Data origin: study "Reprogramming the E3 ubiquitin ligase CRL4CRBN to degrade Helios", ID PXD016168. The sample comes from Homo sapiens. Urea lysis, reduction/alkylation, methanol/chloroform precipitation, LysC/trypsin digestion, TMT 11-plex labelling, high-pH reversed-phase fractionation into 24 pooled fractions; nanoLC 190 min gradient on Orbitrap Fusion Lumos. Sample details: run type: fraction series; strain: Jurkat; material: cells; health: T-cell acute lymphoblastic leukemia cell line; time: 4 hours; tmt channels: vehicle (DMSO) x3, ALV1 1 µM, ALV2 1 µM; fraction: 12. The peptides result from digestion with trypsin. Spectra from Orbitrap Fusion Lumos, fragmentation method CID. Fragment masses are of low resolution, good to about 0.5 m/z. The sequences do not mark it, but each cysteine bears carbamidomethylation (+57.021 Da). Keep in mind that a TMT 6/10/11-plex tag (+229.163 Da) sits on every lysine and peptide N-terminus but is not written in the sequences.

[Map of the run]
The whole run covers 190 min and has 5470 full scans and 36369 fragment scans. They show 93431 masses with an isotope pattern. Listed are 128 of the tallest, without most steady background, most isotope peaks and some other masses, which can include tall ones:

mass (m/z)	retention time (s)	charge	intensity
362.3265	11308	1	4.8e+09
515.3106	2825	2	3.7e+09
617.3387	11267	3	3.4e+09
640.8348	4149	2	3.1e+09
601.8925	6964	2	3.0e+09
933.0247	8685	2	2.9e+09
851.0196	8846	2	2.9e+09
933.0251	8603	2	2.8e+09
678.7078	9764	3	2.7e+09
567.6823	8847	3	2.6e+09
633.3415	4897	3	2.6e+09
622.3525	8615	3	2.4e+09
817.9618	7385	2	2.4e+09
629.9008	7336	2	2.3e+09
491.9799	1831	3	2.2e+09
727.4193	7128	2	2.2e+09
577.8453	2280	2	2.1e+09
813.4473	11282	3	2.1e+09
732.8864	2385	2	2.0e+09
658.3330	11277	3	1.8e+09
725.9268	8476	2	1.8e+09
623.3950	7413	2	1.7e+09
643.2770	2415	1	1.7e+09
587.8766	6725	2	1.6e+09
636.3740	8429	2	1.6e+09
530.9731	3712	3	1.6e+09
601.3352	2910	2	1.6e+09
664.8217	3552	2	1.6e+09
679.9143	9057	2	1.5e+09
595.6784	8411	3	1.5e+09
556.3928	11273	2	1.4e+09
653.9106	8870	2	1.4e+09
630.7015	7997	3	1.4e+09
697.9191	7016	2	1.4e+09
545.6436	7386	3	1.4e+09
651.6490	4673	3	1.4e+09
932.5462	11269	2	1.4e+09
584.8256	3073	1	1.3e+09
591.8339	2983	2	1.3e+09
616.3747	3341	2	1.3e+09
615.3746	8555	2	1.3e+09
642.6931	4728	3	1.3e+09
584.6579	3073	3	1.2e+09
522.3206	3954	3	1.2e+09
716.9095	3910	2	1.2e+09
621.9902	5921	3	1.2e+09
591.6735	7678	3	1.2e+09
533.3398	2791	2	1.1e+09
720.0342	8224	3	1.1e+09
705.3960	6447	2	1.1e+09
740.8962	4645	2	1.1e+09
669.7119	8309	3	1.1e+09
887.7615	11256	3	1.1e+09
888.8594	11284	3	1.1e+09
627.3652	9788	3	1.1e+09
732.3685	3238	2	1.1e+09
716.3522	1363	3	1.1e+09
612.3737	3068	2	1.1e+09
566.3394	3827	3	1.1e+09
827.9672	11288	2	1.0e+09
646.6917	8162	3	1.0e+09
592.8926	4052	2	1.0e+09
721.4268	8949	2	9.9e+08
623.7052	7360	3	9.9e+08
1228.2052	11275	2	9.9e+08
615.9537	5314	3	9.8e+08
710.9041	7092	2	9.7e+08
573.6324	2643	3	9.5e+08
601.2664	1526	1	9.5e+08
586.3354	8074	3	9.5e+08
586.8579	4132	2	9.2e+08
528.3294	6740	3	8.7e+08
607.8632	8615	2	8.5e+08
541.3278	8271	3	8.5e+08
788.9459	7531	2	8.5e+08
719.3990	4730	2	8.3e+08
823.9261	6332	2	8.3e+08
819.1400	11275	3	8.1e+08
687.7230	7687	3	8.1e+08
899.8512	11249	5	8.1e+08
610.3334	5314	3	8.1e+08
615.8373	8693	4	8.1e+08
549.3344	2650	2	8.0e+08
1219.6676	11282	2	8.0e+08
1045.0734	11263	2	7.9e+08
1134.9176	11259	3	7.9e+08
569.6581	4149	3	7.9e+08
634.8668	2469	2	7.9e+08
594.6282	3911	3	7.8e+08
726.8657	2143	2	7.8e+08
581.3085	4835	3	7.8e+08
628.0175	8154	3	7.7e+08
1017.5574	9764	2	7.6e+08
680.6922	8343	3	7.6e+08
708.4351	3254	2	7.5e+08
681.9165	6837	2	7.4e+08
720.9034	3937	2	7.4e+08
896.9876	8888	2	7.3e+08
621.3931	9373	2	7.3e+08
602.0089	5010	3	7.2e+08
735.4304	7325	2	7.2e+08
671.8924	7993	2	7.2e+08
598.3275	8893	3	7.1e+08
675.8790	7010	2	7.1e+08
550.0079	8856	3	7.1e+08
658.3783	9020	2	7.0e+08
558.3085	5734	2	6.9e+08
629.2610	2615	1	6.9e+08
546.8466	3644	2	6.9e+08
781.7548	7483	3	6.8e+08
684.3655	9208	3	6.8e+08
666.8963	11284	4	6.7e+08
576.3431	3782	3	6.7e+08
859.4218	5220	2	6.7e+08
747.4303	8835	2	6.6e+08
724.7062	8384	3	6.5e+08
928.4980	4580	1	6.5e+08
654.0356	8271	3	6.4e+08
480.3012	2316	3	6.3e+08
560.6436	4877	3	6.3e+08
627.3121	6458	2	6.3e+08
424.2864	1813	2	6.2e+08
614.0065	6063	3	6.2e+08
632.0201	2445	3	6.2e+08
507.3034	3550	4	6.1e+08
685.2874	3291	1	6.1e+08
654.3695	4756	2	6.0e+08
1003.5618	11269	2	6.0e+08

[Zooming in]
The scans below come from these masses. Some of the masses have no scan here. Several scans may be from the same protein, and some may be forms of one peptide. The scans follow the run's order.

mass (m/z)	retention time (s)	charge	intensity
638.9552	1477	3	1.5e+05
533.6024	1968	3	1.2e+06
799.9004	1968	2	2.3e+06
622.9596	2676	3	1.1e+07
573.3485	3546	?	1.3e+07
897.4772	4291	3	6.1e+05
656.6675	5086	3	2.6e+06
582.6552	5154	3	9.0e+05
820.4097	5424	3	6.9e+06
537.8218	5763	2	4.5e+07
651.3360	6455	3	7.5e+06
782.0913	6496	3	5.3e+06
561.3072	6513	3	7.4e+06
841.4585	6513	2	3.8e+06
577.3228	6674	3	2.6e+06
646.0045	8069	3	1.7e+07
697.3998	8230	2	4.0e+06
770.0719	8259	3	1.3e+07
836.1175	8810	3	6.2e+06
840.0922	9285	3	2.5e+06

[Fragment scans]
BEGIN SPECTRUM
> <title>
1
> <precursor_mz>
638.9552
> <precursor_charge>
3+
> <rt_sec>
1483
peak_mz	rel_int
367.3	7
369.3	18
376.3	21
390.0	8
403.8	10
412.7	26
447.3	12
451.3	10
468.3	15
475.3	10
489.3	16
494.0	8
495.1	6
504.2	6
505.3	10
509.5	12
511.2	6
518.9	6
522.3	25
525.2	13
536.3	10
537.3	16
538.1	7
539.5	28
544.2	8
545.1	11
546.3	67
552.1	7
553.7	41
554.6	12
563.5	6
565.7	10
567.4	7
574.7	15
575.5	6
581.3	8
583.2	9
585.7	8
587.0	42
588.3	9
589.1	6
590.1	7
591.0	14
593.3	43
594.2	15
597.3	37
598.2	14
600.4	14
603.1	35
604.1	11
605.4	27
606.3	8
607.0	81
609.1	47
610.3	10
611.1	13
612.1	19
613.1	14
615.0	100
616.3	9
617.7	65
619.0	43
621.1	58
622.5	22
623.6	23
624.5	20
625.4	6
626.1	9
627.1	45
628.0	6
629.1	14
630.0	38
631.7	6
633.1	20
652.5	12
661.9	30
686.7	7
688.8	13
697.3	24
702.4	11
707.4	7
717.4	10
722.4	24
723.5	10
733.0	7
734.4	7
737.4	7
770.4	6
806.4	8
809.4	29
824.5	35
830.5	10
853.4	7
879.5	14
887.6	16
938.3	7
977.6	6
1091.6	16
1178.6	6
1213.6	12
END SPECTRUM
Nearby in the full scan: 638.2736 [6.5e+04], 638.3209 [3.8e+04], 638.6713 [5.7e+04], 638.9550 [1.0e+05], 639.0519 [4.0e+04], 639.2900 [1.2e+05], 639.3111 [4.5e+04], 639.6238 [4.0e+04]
Candidate: THAYGW[+31.9898]ESEAAM[+15.9949]ER (0.85)
What each peak is:
y3 451.3
y4 522.3
y5 593.3
y6 722.4
y7 809.4
y8 938.3
y10 1213.6
b2 468.3
b4 702.4
b6 977.6
b6++ 489.3
b7++ 553.7
b8++ 597.3
b9++ 661.9
b10++ 697.3
b11++ 733.0
b12++ 806.4
y4-H2O 504.2
precursor-H2O+++ 633.1
y5 isotope 594.2
y6 isotope 723.5

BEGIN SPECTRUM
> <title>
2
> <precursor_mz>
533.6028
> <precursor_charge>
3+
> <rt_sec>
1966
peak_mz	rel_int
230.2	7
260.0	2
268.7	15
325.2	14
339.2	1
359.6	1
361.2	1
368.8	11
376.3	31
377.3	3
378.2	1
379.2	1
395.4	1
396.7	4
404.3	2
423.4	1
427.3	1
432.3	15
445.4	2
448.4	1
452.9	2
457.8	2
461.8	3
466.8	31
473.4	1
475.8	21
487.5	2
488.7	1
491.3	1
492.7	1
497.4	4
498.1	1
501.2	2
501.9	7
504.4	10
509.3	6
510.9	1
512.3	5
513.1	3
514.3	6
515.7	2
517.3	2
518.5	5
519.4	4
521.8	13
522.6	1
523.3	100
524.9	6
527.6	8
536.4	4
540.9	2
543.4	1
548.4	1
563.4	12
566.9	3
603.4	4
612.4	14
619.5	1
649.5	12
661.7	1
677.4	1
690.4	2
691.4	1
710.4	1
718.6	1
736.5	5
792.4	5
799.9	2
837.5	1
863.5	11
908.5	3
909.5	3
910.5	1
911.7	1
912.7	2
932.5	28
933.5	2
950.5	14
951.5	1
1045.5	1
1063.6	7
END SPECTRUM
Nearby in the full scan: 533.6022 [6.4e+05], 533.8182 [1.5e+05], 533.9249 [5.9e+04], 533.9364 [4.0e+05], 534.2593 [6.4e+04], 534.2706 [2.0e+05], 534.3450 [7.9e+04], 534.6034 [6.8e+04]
Candidate: GTCEDASLCK (0.99)
What each peak is:
y1 376.3
y2 536.4
y2++ 268.7
y3 649.5
y3++ 325.2
y4 736.5
y4++ 368.8
y5++ 404.3
y6++ 461.8
b5 792.4
b5++ 396.7
b6 863.5
b6++ 432.3
b7 950.5
b7++ 475.8
b8 1063.6
b9++ 612.4
b7-H2O 932.5
b7-H2O++ 466.8
b8-H2O++ 523.3
b9-H2O++ 603.4
y1 isotope 377.3
b7-H2O isotope 933.5
b7 isotope 951.5

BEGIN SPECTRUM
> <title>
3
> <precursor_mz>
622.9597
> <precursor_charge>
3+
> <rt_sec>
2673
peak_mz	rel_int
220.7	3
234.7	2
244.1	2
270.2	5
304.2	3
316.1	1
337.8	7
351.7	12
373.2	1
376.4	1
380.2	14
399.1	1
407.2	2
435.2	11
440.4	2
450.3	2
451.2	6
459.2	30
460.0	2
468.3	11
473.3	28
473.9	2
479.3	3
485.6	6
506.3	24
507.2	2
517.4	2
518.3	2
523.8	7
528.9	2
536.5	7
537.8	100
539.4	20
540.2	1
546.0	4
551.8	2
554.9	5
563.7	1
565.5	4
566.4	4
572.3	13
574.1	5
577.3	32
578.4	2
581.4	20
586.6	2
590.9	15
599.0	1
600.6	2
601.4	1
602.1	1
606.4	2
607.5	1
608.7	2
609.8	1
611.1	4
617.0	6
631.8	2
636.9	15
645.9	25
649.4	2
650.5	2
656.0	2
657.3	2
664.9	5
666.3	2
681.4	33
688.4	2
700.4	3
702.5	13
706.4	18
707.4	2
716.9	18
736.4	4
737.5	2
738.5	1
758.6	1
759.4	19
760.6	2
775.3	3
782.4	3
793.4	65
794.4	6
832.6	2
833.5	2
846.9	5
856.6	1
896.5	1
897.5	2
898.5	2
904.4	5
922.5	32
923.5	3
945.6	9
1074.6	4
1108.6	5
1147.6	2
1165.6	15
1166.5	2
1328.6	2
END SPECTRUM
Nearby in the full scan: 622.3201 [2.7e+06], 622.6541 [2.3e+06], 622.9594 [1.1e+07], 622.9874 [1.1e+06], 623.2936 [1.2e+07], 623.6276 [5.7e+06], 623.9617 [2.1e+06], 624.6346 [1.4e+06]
Against scan 1, the neutral mass is about 47.99 Da lighter. The peaks in common include that scan's b2 and b4. Shifted by that mass, divided by the ion's charge: that scan's b12++ to 782.4, y10 to 1165.6.
Candidate: THAYGWESEAAMER (0.99)
What each peak is:
y2 304.2
y3 435.2
y4 506.3
y5 577.3
y6 706.4
y7 793.4
y8 922.5
y9 1108.6
y9++ 554.9
y10 1165.6
y11 1328.6
y11++ 664.9
y12++ 700.4
b2 468.3
b2++ 234.7
b3 539.4
b3++ 270.2
b4 702.5
b4++ 351.7
b5 759.4
b5++ 380.2
b6 945.6
b6++ 473.3
b7 1074.6
b7++ 537.8
b8++ 581.4
b9++ 645.9
b10++ 681.4
b11++ 716.9
b12++ 782.4
b13++ 846.9
y8-H2O 904.4
y10-H2O 1147.6
b2-H2O 450.3
b8-H2O++ 572.3
b9-H2O++ 636.9
y4 isotope 507.2
b3 isotope 540.2
y5 isotope 578.4
y6 isotope 707.4
b5 isotope 760.6
y7 isotope 794.4
y8 isotope 923.5
y10 isotope 1166.5

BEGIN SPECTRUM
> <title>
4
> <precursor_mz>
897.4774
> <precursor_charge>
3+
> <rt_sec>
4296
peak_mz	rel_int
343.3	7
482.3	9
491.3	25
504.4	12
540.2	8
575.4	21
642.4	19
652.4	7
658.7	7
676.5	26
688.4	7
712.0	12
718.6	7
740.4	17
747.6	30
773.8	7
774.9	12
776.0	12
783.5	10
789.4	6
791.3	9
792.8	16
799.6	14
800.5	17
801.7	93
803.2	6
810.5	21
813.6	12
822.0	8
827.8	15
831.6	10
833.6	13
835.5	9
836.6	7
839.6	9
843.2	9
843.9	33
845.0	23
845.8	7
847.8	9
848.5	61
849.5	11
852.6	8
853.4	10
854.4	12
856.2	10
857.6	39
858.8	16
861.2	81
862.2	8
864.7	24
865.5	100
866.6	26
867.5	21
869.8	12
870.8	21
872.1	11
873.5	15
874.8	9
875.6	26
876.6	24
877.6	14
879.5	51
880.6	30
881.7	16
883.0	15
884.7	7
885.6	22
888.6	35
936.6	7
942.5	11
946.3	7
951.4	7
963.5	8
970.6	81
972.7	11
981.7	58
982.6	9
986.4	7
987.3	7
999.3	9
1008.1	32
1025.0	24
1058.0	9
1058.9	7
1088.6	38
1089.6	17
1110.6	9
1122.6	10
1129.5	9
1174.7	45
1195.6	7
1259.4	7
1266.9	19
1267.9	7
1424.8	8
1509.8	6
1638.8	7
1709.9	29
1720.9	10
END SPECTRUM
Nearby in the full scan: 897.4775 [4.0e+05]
Candidate: LPSDSAGIPQAGGEAEPHATAAGK (0.99)
What each peak is:
y3 504.4
y4 575.4
y5 676.5
y6 747.6
y7 884.7
y8++ 491.3
y9 1110.6
y13 1424.8
y16 1720.9
y16++ 861.2
y18++ 946.3
y20++ 1025.0
y23++ 1174.7
b1 343.3
b4 642.4
b6 800.5
b7 857.6
b8 970.6
b10 1195.6
b14 1509.8
b15++ 791.3
b16 1709.9
b19++ 1008.1
b22++ 1129.5
y23+++ or b6-NH3 783.5
b18-H2O++ or y8-H2O 963.5
b18++ or y19-H2O++ 972.7
y8 or y19++ 981.7

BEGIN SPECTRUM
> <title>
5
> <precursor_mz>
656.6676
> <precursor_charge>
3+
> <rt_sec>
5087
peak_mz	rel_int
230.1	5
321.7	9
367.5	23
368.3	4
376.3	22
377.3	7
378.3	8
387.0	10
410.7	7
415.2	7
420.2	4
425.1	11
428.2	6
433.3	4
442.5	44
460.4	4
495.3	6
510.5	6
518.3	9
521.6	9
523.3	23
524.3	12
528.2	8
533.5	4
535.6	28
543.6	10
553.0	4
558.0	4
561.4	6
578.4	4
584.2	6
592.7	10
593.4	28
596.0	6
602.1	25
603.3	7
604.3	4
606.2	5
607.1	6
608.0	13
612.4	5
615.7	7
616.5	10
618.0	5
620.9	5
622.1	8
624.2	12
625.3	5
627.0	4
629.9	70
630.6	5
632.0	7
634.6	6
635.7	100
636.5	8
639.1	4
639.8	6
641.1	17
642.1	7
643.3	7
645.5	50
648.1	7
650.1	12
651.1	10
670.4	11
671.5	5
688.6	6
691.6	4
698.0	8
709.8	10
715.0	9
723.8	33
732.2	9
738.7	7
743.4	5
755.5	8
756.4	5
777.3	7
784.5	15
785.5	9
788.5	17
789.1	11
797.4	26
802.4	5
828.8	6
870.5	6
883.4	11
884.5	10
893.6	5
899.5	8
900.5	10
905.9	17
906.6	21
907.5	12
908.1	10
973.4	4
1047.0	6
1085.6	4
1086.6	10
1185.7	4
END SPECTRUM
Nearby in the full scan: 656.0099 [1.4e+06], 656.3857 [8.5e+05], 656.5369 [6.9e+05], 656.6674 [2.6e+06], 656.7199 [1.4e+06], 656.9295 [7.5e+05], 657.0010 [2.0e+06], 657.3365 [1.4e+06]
Candidate: QHM[+15.9949]LQWDNFM[+15.9949]K (0.99)
What each peak is:
y1 376.3
y2 523.3
y3 670.4
y4 784.5
y5 899.5
y6 1085.6
y6++ 543.6
b2 495.3
b3++ 321.7
b4 755.5
b5 883.4
b5++ 442.5
b6++ 535.6
b7++ 592.7
b8++ 650.1
b9++ 723.8
y1 isotope 377.3
y3 isotope 671.5
y4 isotope 785.5

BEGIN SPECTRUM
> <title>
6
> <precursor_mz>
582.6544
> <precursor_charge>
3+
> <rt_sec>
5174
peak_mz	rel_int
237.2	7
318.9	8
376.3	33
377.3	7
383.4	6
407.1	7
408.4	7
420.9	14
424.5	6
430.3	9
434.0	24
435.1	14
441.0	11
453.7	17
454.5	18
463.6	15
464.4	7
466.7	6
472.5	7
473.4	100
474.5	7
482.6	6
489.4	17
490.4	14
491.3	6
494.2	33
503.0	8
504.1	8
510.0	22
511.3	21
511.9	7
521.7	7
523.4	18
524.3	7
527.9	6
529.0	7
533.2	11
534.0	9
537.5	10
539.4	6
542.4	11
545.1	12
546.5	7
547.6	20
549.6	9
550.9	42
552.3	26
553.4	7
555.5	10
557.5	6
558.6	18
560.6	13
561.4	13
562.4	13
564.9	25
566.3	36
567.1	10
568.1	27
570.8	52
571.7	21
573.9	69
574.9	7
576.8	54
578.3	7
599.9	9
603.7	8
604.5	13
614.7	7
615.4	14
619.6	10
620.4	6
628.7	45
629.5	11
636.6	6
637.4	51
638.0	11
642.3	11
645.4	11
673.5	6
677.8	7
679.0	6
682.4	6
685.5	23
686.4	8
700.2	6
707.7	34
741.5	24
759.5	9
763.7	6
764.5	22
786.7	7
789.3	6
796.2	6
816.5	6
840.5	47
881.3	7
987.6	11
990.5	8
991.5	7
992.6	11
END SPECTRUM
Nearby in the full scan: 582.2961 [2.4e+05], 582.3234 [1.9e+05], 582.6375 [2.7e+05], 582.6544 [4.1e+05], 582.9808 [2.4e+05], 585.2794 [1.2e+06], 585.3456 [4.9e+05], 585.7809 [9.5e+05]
Candidate: SLPDVVM[+15.9949]NGDPK (0.99)
What each peak is:
y1 376.3
y2 473.4
y4 645.4
y5 759.5
y6++ 453.7
b2 430.3
b4 642.3
b5 741.5
b6 840.5
b6++ 420.9
b7 987.6
b7++ 494.2
b10++ 637.4
b9-H2O++ 570.8
precursor-H2O+++ 576.8
y1 isotope 377.3
y2 isotope 474.5

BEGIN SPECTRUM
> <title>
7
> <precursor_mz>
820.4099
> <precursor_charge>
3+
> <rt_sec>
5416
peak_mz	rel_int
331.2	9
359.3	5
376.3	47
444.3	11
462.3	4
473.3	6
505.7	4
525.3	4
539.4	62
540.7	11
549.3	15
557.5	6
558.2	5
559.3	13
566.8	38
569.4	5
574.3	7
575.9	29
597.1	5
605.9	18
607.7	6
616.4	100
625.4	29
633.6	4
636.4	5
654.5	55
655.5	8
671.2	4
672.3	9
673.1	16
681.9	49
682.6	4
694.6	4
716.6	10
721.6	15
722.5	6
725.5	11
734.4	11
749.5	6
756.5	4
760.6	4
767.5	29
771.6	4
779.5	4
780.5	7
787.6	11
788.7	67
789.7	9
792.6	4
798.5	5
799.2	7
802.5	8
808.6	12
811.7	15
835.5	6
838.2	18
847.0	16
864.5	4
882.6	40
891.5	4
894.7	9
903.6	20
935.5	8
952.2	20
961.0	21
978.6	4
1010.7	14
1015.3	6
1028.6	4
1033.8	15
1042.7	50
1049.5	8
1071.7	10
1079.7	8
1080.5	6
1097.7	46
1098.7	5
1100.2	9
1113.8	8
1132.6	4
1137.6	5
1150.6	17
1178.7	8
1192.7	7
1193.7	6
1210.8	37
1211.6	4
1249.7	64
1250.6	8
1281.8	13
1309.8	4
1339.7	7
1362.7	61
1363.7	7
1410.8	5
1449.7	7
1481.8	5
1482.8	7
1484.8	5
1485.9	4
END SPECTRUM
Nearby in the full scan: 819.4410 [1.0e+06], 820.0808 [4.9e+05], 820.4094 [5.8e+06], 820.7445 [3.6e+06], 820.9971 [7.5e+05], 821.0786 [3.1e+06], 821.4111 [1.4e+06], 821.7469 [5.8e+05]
Candidate: NETCSNNTVISQDLDYK (0.99)
What each peak is:
y1 376.3
y2 539.4
y3 654.5
y4 767.5
y5 882.6
y6 1010.7
y7 1097.7
y7++ 549.3
y8 1210.8
y8++ 605.9
y9 1309.8
y10 1410.8
b2 473.3
b3 574.3
b4 734.4
b6 935.5
b7 1049.5
b8 1150.6
b8++ 575.9
b9 1249.7
b9++ 625.4
b10 1362.7
b10++ 681.9
b11 1449.7
b11++ 725.5
b13++ 847.0
b14++ 903.6
b15++ 961.0
b16++ 1042.7
y1-NH3 359.3
y7-H2O 1079.7
y8-H2O 1192.7
b3-NH3 557.5
b8-H2O 1132.6
b8-H2O++ 566.8
b9-H2O++ 616.4
b10-H2O++ 673.1
b11-H2O++ 716.6
b13-H2O++ 838.2
b14-H2O++ 894.7
b15-H2O++ 952.2
b16-H2O++ 1033.8
y7-H2O isotope 1080.5
y7 isotope 1098.7
y8 isotope 1211.6
b9 isotope 1250.6
b10 isotope 1363.7

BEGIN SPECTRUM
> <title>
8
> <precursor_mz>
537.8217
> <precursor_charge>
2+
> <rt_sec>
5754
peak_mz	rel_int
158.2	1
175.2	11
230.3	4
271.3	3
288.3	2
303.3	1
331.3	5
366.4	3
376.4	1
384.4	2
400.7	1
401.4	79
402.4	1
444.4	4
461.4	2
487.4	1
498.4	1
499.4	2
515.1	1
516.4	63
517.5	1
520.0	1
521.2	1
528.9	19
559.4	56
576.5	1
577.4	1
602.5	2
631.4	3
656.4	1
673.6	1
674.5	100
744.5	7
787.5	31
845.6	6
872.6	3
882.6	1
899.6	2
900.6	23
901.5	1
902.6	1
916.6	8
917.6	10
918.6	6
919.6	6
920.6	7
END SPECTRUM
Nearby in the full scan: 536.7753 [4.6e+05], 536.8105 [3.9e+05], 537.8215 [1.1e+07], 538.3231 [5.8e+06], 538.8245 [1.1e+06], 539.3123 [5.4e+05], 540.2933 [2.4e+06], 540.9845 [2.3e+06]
Candidate: TIDDLLR (0.99)
What each peak is:
y1 175.2
y3 401.4
y4 516.4
y5 631.4
y6 744.5
b1 331.3
b2 444.4
b3 559.4
b4 674.5
b5 787.5
b6 900.6
y2-NH3 271.3
a6 872.6
precursor-H2O++ 528.9
y3 isotope 402.4
y4 isotope 517.5
b6 isotope 901.5

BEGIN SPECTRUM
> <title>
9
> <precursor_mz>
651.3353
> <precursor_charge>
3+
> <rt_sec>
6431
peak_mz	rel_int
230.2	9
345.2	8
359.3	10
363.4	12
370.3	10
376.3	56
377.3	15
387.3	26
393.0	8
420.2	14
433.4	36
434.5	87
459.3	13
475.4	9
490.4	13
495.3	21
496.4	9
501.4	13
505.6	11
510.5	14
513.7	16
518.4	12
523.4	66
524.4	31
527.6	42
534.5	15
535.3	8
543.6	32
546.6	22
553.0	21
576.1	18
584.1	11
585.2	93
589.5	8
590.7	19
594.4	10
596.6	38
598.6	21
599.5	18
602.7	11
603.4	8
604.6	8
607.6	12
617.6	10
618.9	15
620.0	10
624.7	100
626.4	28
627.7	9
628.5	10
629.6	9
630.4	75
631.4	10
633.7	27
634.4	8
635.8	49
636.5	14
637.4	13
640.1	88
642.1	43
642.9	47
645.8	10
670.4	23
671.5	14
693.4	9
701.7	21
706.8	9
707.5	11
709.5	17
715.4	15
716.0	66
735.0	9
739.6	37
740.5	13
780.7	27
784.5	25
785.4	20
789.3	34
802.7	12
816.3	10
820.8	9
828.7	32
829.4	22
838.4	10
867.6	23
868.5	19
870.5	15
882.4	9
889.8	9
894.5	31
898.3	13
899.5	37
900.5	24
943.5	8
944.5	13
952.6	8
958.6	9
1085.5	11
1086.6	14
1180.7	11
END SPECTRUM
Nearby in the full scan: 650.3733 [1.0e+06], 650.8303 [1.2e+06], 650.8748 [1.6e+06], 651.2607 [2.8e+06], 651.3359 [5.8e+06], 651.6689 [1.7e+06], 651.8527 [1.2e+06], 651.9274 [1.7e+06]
Against scan 5, the neutral mass is about 16.00 Da lighter. The peaks in common include scan 5's b2, y1, y2, y3, y4, y5, y6 and y6++. Moved by the same mass, divided by the ion's charge: scan 5's b4 to 739.6, b5 to 867.6, b5++ to 434.5, b6++ to 527.6, b7++ to 585.2.
Candidate: QHMLQWDNFM[+15.9949]K (0.99)
What each peak is:
y1 376.3
y2 523.4
y3 670.4
y4 784.5
y5 899.5
y6 1085.5
y6++ 543.6
y7++ 607.6
b2 495.3
b3 626.4
b4 739.6
b4++ 370.3
b5 867.6
b5++ 434.5
b6++ 527.6
b7++ 585.2
b8++ 642.1
b9++ 715.4
b10++ 789.3
y1-NH3 359.3
y1 isotope 377.3
b2 isotope 496.4
y2 isotope 524.4
b4 isotope 740.5
y5 isotope 900.5

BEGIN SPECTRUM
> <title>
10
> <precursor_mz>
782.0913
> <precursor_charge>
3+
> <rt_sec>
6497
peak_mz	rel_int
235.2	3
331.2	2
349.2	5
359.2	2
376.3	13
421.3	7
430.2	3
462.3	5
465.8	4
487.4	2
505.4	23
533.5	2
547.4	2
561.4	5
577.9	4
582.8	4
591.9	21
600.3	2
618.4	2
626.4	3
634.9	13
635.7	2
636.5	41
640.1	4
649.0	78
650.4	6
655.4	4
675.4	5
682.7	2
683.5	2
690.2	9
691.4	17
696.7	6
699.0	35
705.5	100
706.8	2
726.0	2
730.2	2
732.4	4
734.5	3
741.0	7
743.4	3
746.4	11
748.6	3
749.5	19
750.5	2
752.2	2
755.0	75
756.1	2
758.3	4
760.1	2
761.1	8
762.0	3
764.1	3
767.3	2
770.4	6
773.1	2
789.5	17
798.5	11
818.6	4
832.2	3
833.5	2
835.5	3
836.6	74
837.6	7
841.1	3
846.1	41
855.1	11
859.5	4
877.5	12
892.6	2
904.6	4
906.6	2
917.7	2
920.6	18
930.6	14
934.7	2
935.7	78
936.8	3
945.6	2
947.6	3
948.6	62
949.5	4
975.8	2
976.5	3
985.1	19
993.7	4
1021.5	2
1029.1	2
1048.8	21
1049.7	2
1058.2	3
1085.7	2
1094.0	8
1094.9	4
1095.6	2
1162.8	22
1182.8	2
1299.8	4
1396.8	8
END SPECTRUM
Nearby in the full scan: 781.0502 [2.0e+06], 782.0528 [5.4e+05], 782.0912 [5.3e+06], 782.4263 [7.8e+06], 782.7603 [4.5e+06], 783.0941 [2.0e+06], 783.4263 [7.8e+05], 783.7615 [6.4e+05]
Candidate: ESTQTTAPHNIVSLMEK (0.99)
What each peak is:
y1 376.3
y2 505.4
y3 636.5
y4 749.5
y5 836.6
y6 935.7
y7 1048.8
y8 1162.8
y9 1299.8
y9++ 650.4
y10 1396.8
y10++ 699.0
y11++ 734.5
y13++ 835.5
y16++ 993.7
b1 359.2
b3 547.4
b4 675.4
b6 877.5
b7 948.6
b9 1182.8
b9++ 591.9
b10++ 649.0
b11++ 705.5
b12++ 755.0
b13++ 798.5
b14++ 855.1
y2-H2O 487.4
y5-H2O 818.6
y6-H2O 917.7
y10-H2O++ 690.2
b6-H2O 859.5
b7-H2O 930.6
b13-H2O++ 789.5
b14-H2O++ 846.1
b12-H2O++ or b12-NH3++ 746.4
b15++ or a7 920.6
y4 isotope 750.5
y5 isotope 837.6
y6 isotope 936.8
b7 isotope 949.5
y7 isotope 1049.7

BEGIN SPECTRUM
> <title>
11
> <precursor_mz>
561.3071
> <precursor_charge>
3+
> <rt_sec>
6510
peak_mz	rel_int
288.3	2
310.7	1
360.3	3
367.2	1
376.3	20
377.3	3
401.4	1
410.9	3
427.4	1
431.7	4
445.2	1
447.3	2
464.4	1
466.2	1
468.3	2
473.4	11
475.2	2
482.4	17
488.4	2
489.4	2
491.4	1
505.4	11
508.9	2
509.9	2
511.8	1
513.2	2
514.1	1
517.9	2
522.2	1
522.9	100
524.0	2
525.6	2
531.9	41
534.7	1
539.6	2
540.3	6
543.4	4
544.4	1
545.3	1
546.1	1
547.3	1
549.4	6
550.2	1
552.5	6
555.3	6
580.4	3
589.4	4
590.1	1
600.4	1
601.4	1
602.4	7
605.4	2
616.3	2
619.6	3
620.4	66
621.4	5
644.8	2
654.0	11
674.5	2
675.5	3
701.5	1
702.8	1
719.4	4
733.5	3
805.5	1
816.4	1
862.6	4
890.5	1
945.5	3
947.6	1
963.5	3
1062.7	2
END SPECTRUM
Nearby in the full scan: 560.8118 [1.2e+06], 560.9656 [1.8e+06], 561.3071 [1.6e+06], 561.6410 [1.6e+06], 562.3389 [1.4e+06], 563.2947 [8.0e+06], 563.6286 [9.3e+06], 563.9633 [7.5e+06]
Candidate: DFLQETVDEK (0.99)
What each peak is:
y1 376.3
y2 505.4
y3 620.4
y4 719.4
y4++ 360.3
y5++ 410.9
b3 605.4
b4 733.5
b5 862.6
b5++ 431.7
b6 963.5
b6++ 482.4
b7 1062.7
b7++ 531.9
b8++ 589.4
b9++ 654.0
y2-NH3 488.4
y3-H2O 602.4
b6-H2O 945.5
b6-H2O++ 473.4
b7-H2O++ 522.9
b8-H2O++ 580.4
y1 isotope 377.3
y3 isotope 621.4

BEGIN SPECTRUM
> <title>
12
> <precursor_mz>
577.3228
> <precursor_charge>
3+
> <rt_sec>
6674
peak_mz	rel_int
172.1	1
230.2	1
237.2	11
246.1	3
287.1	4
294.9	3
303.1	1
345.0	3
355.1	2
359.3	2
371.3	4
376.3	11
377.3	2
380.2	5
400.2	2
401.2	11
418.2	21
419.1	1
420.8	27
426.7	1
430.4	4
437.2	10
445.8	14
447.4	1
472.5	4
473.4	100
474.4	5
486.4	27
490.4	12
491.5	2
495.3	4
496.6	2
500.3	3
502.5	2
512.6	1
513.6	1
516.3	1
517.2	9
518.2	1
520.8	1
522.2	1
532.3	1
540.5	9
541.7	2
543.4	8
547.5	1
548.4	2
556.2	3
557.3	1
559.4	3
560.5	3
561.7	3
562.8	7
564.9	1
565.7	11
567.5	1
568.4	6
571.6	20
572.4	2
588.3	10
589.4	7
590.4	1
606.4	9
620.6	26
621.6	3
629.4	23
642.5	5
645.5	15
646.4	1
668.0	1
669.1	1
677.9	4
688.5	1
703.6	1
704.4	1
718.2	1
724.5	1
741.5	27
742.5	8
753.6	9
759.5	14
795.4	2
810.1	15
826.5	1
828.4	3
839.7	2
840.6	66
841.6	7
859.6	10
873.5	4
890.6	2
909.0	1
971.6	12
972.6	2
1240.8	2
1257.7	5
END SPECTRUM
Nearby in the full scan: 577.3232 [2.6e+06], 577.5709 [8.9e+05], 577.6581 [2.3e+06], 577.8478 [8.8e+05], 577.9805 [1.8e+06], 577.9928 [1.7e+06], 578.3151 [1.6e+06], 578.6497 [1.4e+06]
Relative to scan 6, this peptide measures about 15.99 Da lighter. Shared peaks include scan 6's b4, b5, b6, b6++, y1, y2, y4 and y5. Moved by the same mass, divided by the ion's charge: scan 6's b7 to 971.6, b10++ to 629.4, y6++ to 445.8.
Candidate: SLPDVVMNGDPK (0.99)
What each peak is:
y1 376.3
y2 473.4
y2++ 237.2
y3 588.3
y3++ 294.9
y4 645.5
y5 759.5
y5++ 380.2
y6 890.6
y6++ 445.8
y7++ 495.3
b2 430.4
b4 642.5
b5 741.5
b6 840.6
b6++ 420.8
b7 971.6
b8++ 543.4
b10 1257.7
b10++ 629.4
b11++ 677.9
y1-NH3 359.3
y6-NH3 873.5
b10-NH3 1240.8
b10-H2O++ 620.6
b7++ or y7-H2O++ 486.4
y1 isotope 377.3
y2 isotope 474.4
y4 isotope 646.4
b6 isotope 841.6
b7 isotope 972.6

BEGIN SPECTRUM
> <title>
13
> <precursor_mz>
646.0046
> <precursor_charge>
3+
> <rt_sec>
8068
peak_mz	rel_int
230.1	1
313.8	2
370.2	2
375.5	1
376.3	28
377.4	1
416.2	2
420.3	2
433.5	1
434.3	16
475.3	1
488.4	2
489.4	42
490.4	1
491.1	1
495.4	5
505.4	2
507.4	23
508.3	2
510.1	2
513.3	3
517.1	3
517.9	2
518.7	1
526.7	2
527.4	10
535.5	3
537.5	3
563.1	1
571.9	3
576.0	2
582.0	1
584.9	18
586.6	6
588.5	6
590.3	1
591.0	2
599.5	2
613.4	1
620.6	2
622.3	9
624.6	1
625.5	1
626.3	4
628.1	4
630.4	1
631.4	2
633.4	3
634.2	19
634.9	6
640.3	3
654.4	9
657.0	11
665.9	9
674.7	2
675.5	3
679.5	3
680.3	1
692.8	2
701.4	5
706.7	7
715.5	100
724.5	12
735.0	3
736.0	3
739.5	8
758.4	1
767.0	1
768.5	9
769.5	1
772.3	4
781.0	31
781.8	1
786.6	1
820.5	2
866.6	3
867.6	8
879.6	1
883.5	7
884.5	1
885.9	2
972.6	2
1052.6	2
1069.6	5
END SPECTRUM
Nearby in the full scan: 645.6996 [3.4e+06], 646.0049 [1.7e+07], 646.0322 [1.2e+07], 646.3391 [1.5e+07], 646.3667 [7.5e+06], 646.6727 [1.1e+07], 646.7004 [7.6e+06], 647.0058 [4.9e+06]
Against scan 9, this peptide measures about 15.99 Da lighter. Shared peaks include scan 9's b4, b4++, b5, b5++, b6++, b7++, b9++ and y1. Shifted by that mass, divided by the ion's charge: scan 9's b10++ to 781.0, y2 to 507.4, y3 to 654.4, y4 to 768.5, y5 to 883.5.
Candidate: QHMLQWDNFMK (0.99)
What each peak is:
y1 376.3
y2 507.4
y3 654.4
y4 768.5
y5 883.5
y6 1069.6
y6++ 535.5
b2 495.4
b3 626.3
b3++ 313.8
b4 739.5
b4++ 370.2
b5 867.6
b5++ 434.3
b6++ 527.4
b7++ 584.9
b9++ 715.5
b10++ 781.0
y2-H2O 489.4
y1 isotope 377.4
y2-H2O isotope 490.4
y2 isotope 508.3
y4 isotope 769.5
y5 isotope 884.5

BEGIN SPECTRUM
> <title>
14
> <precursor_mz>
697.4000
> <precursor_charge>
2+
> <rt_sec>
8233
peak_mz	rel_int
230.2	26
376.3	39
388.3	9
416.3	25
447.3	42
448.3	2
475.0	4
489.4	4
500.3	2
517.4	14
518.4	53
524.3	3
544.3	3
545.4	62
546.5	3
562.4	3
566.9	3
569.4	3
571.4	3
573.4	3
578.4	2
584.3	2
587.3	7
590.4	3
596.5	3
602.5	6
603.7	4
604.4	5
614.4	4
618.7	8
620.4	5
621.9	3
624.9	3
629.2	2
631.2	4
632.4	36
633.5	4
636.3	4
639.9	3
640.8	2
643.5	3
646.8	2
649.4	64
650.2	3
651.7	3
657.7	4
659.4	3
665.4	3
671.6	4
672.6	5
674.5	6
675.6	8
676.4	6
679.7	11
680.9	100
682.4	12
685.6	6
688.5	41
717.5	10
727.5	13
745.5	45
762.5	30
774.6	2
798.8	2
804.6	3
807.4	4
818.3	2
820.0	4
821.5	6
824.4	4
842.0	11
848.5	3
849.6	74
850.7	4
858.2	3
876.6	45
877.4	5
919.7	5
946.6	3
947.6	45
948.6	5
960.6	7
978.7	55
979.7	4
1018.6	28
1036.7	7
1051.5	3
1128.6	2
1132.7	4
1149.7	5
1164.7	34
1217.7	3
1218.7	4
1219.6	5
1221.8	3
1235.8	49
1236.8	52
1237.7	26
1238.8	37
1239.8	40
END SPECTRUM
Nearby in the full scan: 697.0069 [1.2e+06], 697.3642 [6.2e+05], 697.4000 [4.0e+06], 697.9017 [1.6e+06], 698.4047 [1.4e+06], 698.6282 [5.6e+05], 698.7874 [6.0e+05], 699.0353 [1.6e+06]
Candidate: WESLMAAK (0.99)
What each peak is:
y1 376.3
y2 447.3
y3 518.4
y4 649.4
y5 762.5
y6 849.6
y7 978.7
b1 416.3
b2 545.4
b3 632.4
b4 745.5
b5 876.6
b6 947.6
b7 1018.6
y7-H2O 960.6
b3-H2O 614.4
b4-H2O 727.5
a1 388.3
a2 517.4
a3 604.4
a4 717.5
a5 848.5
precursor-H2O++ 688.5
y2 isotope 448.3
b2 isotope 546.5
b3 isotope 633.5
y6 isotope 850.7
b5 isotope 877.4
b6 isotope 948.6
y7 isotope 979.7

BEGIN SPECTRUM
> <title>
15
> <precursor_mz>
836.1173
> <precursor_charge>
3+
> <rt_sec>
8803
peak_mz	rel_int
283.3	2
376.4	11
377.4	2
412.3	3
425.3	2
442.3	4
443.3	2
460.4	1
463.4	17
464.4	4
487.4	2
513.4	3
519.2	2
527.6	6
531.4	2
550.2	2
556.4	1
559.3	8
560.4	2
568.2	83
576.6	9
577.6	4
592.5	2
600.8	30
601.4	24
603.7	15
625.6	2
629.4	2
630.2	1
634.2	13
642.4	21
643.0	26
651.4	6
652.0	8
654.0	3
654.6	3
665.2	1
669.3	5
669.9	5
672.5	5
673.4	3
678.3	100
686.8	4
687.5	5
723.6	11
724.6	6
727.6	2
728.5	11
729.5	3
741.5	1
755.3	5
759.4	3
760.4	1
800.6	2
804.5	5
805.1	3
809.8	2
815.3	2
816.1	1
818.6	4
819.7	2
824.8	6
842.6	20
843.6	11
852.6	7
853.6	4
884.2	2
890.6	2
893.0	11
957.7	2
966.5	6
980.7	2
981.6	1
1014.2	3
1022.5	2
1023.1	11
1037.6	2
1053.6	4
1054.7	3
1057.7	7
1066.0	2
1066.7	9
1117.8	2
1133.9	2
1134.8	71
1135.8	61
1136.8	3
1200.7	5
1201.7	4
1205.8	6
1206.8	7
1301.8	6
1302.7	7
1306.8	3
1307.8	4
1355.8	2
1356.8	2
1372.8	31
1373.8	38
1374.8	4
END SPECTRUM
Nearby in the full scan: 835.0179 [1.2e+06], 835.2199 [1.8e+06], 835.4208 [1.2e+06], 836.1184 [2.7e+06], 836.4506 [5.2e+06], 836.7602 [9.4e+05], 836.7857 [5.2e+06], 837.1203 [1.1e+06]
Candidate: QEIQNPNFTAPGQEFLSK (0.99)
What each peak is:
y1 376.4
y2 463.4
y3 576.6
y4 723.6
y5 852.6
y6 980.7
y8 1134.8
y8++ 568.2
y9 1205.8
y9++ 603.7
y10 1306.8
y10++ 654.0
b4 728.5
b5 842.6
b7 1053.6
b8 1200.7
b9 1301.8
b10 1372.8
b9-H2O++ 642.4
b10-NH3 1355.8
b10-H2O++ 678.3
y1 isotope 377.4
y2 isotope 464.4
y3 isotope 577.6
y4 isotope 724.6
b4 isotope 729.5
b5 isotope 843.6
y5 isotope 853.6
y6 isotope 981.6
b7 isotope 1054.7
y8 isotope 1135.8
b8 isotope 1201.7
b10-NH3 isotope 1356.8

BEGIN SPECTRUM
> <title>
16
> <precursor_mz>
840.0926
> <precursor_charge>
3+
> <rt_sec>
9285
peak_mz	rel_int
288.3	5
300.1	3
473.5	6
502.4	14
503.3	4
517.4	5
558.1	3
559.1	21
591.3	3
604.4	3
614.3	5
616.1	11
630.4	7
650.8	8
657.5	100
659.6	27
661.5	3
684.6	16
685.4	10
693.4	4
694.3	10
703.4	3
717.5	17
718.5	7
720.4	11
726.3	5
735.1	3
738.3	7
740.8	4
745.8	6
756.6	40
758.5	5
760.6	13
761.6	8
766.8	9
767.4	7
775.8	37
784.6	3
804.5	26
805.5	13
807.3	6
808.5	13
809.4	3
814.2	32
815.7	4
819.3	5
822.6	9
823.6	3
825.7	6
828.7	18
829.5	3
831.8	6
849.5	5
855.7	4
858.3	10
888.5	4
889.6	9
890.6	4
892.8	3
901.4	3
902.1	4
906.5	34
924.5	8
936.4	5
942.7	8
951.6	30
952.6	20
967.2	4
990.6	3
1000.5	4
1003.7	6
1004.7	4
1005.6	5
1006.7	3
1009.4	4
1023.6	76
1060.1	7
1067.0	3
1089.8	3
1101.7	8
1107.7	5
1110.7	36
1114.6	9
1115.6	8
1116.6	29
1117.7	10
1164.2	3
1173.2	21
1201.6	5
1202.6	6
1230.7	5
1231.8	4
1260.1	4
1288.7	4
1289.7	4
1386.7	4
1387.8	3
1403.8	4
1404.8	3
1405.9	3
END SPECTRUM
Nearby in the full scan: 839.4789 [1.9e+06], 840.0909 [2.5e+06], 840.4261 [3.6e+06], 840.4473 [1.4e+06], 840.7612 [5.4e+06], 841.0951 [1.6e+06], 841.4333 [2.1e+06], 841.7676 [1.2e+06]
Candidate: SSLSGVENLNSSYFSSQDVLR (0.99)
What each peak is:
y2 288.3
y4 502.4
y5 630.4
y6 717.5
y7 804.5
y8 951.6
y9 1114.6
y10 1201.6
y11 1288.7
y13++ 758.5
y20++ 1101.7
b3 517.4
b4 604.4
b5 661.5
b6 760.6
b7 889.6
b8 1003.7
b9++ 559.1
b10 1230.7
b10++ 616.1
b11++ 659.6
b14++ 858.3
y4 isotope 503.3
y6 isotope 718.5
b6 isotope 761.6
y7 isotope 805.5
b7 isotope 890.6
y8 isotope 952.6
b8 isotope 1004.7
b10 isotope 1231.8
y11 isotope 1289.7

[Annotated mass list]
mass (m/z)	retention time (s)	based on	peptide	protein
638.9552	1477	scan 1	THAYGW[+31.9898]ESEAAM[+15.9949]ER	NFS1
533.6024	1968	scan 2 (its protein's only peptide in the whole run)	GTCEDASLCK	LCMT1 (rests on one peptide)
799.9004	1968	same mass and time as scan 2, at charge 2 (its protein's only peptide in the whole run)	GTCEDASLCK	LCMT1 (rests on one peptide)
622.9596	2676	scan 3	THAYGWESEAAMER	NFS1
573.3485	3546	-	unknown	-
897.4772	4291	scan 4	LPSDSAGIPQAGGEAEPHATAAGK	ZBTB18
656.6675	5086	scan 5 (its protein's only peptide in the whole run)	QHM[+15.9949]LQWDNFM[+15.9949]K	BLOC1S5 (rests on one peptide)
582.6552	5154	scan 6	SLPDVVM[+15.9949]NGDPK	NFS1
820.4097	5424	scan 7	NETCSNNTVISQDLDYK	BRCA2
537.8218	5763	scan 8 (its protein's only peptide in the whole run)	TIDDLLR	RAD18 (rests on one peptide)
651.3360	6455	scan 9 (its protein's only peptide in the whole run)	QHMLQWDNFM[+15.9949]K	BLOC1S5 (rests on one peptide)
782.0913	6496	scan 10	ESTQTTAPHNIVSLMEK	CEP135
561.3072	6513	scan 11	DFLQETVDEK	CEP135
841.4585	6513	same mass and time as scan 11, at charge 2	DFLQETVDEK	CEP135
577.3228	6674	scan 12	SLPDVVMNGDPK	NFS1
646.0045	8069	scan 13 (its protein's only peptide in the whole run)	QHMLQWDNFMK	BLOC1S5 (rests on one peptide)
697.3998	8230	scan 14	WESLMAAK	CEP135
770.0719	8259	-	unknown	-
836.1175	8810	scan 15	QEIQNPNFTAPGQEFLSK	BRCA2
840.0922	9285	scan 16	SSLSGVENLNSSYFSSQDVLR	ZBTB18

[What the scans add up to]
- Scans 1, 3, 6 and 12: 2 peptides of Cysteine desulfurase (NFS1, Q9Y697). These scans cover residues 92-105 and 336-347 of its 457 residues.
- Scans 4 and 16: 2 peptides of Zinc finger and BTB domain-containing protein 18 (ZBTB18, Q99592). These scans cover residues 187-210 and 246-266 of its 522 residues.
- Scans 7 and 15: 2 peptides of Breast cancer type 2 susceptibility protein (BRCA2, P51587). These scans cover residues 673-689 and 2342-2359 of its 3418 residues.
- Scans 10, 11 and 14: 3 peptides of Centrosomal protein of 135 kDa (CEP135, Q66GS9). These scans cover residues 553-569, 737-746 and 865-872 of its 1140 residues.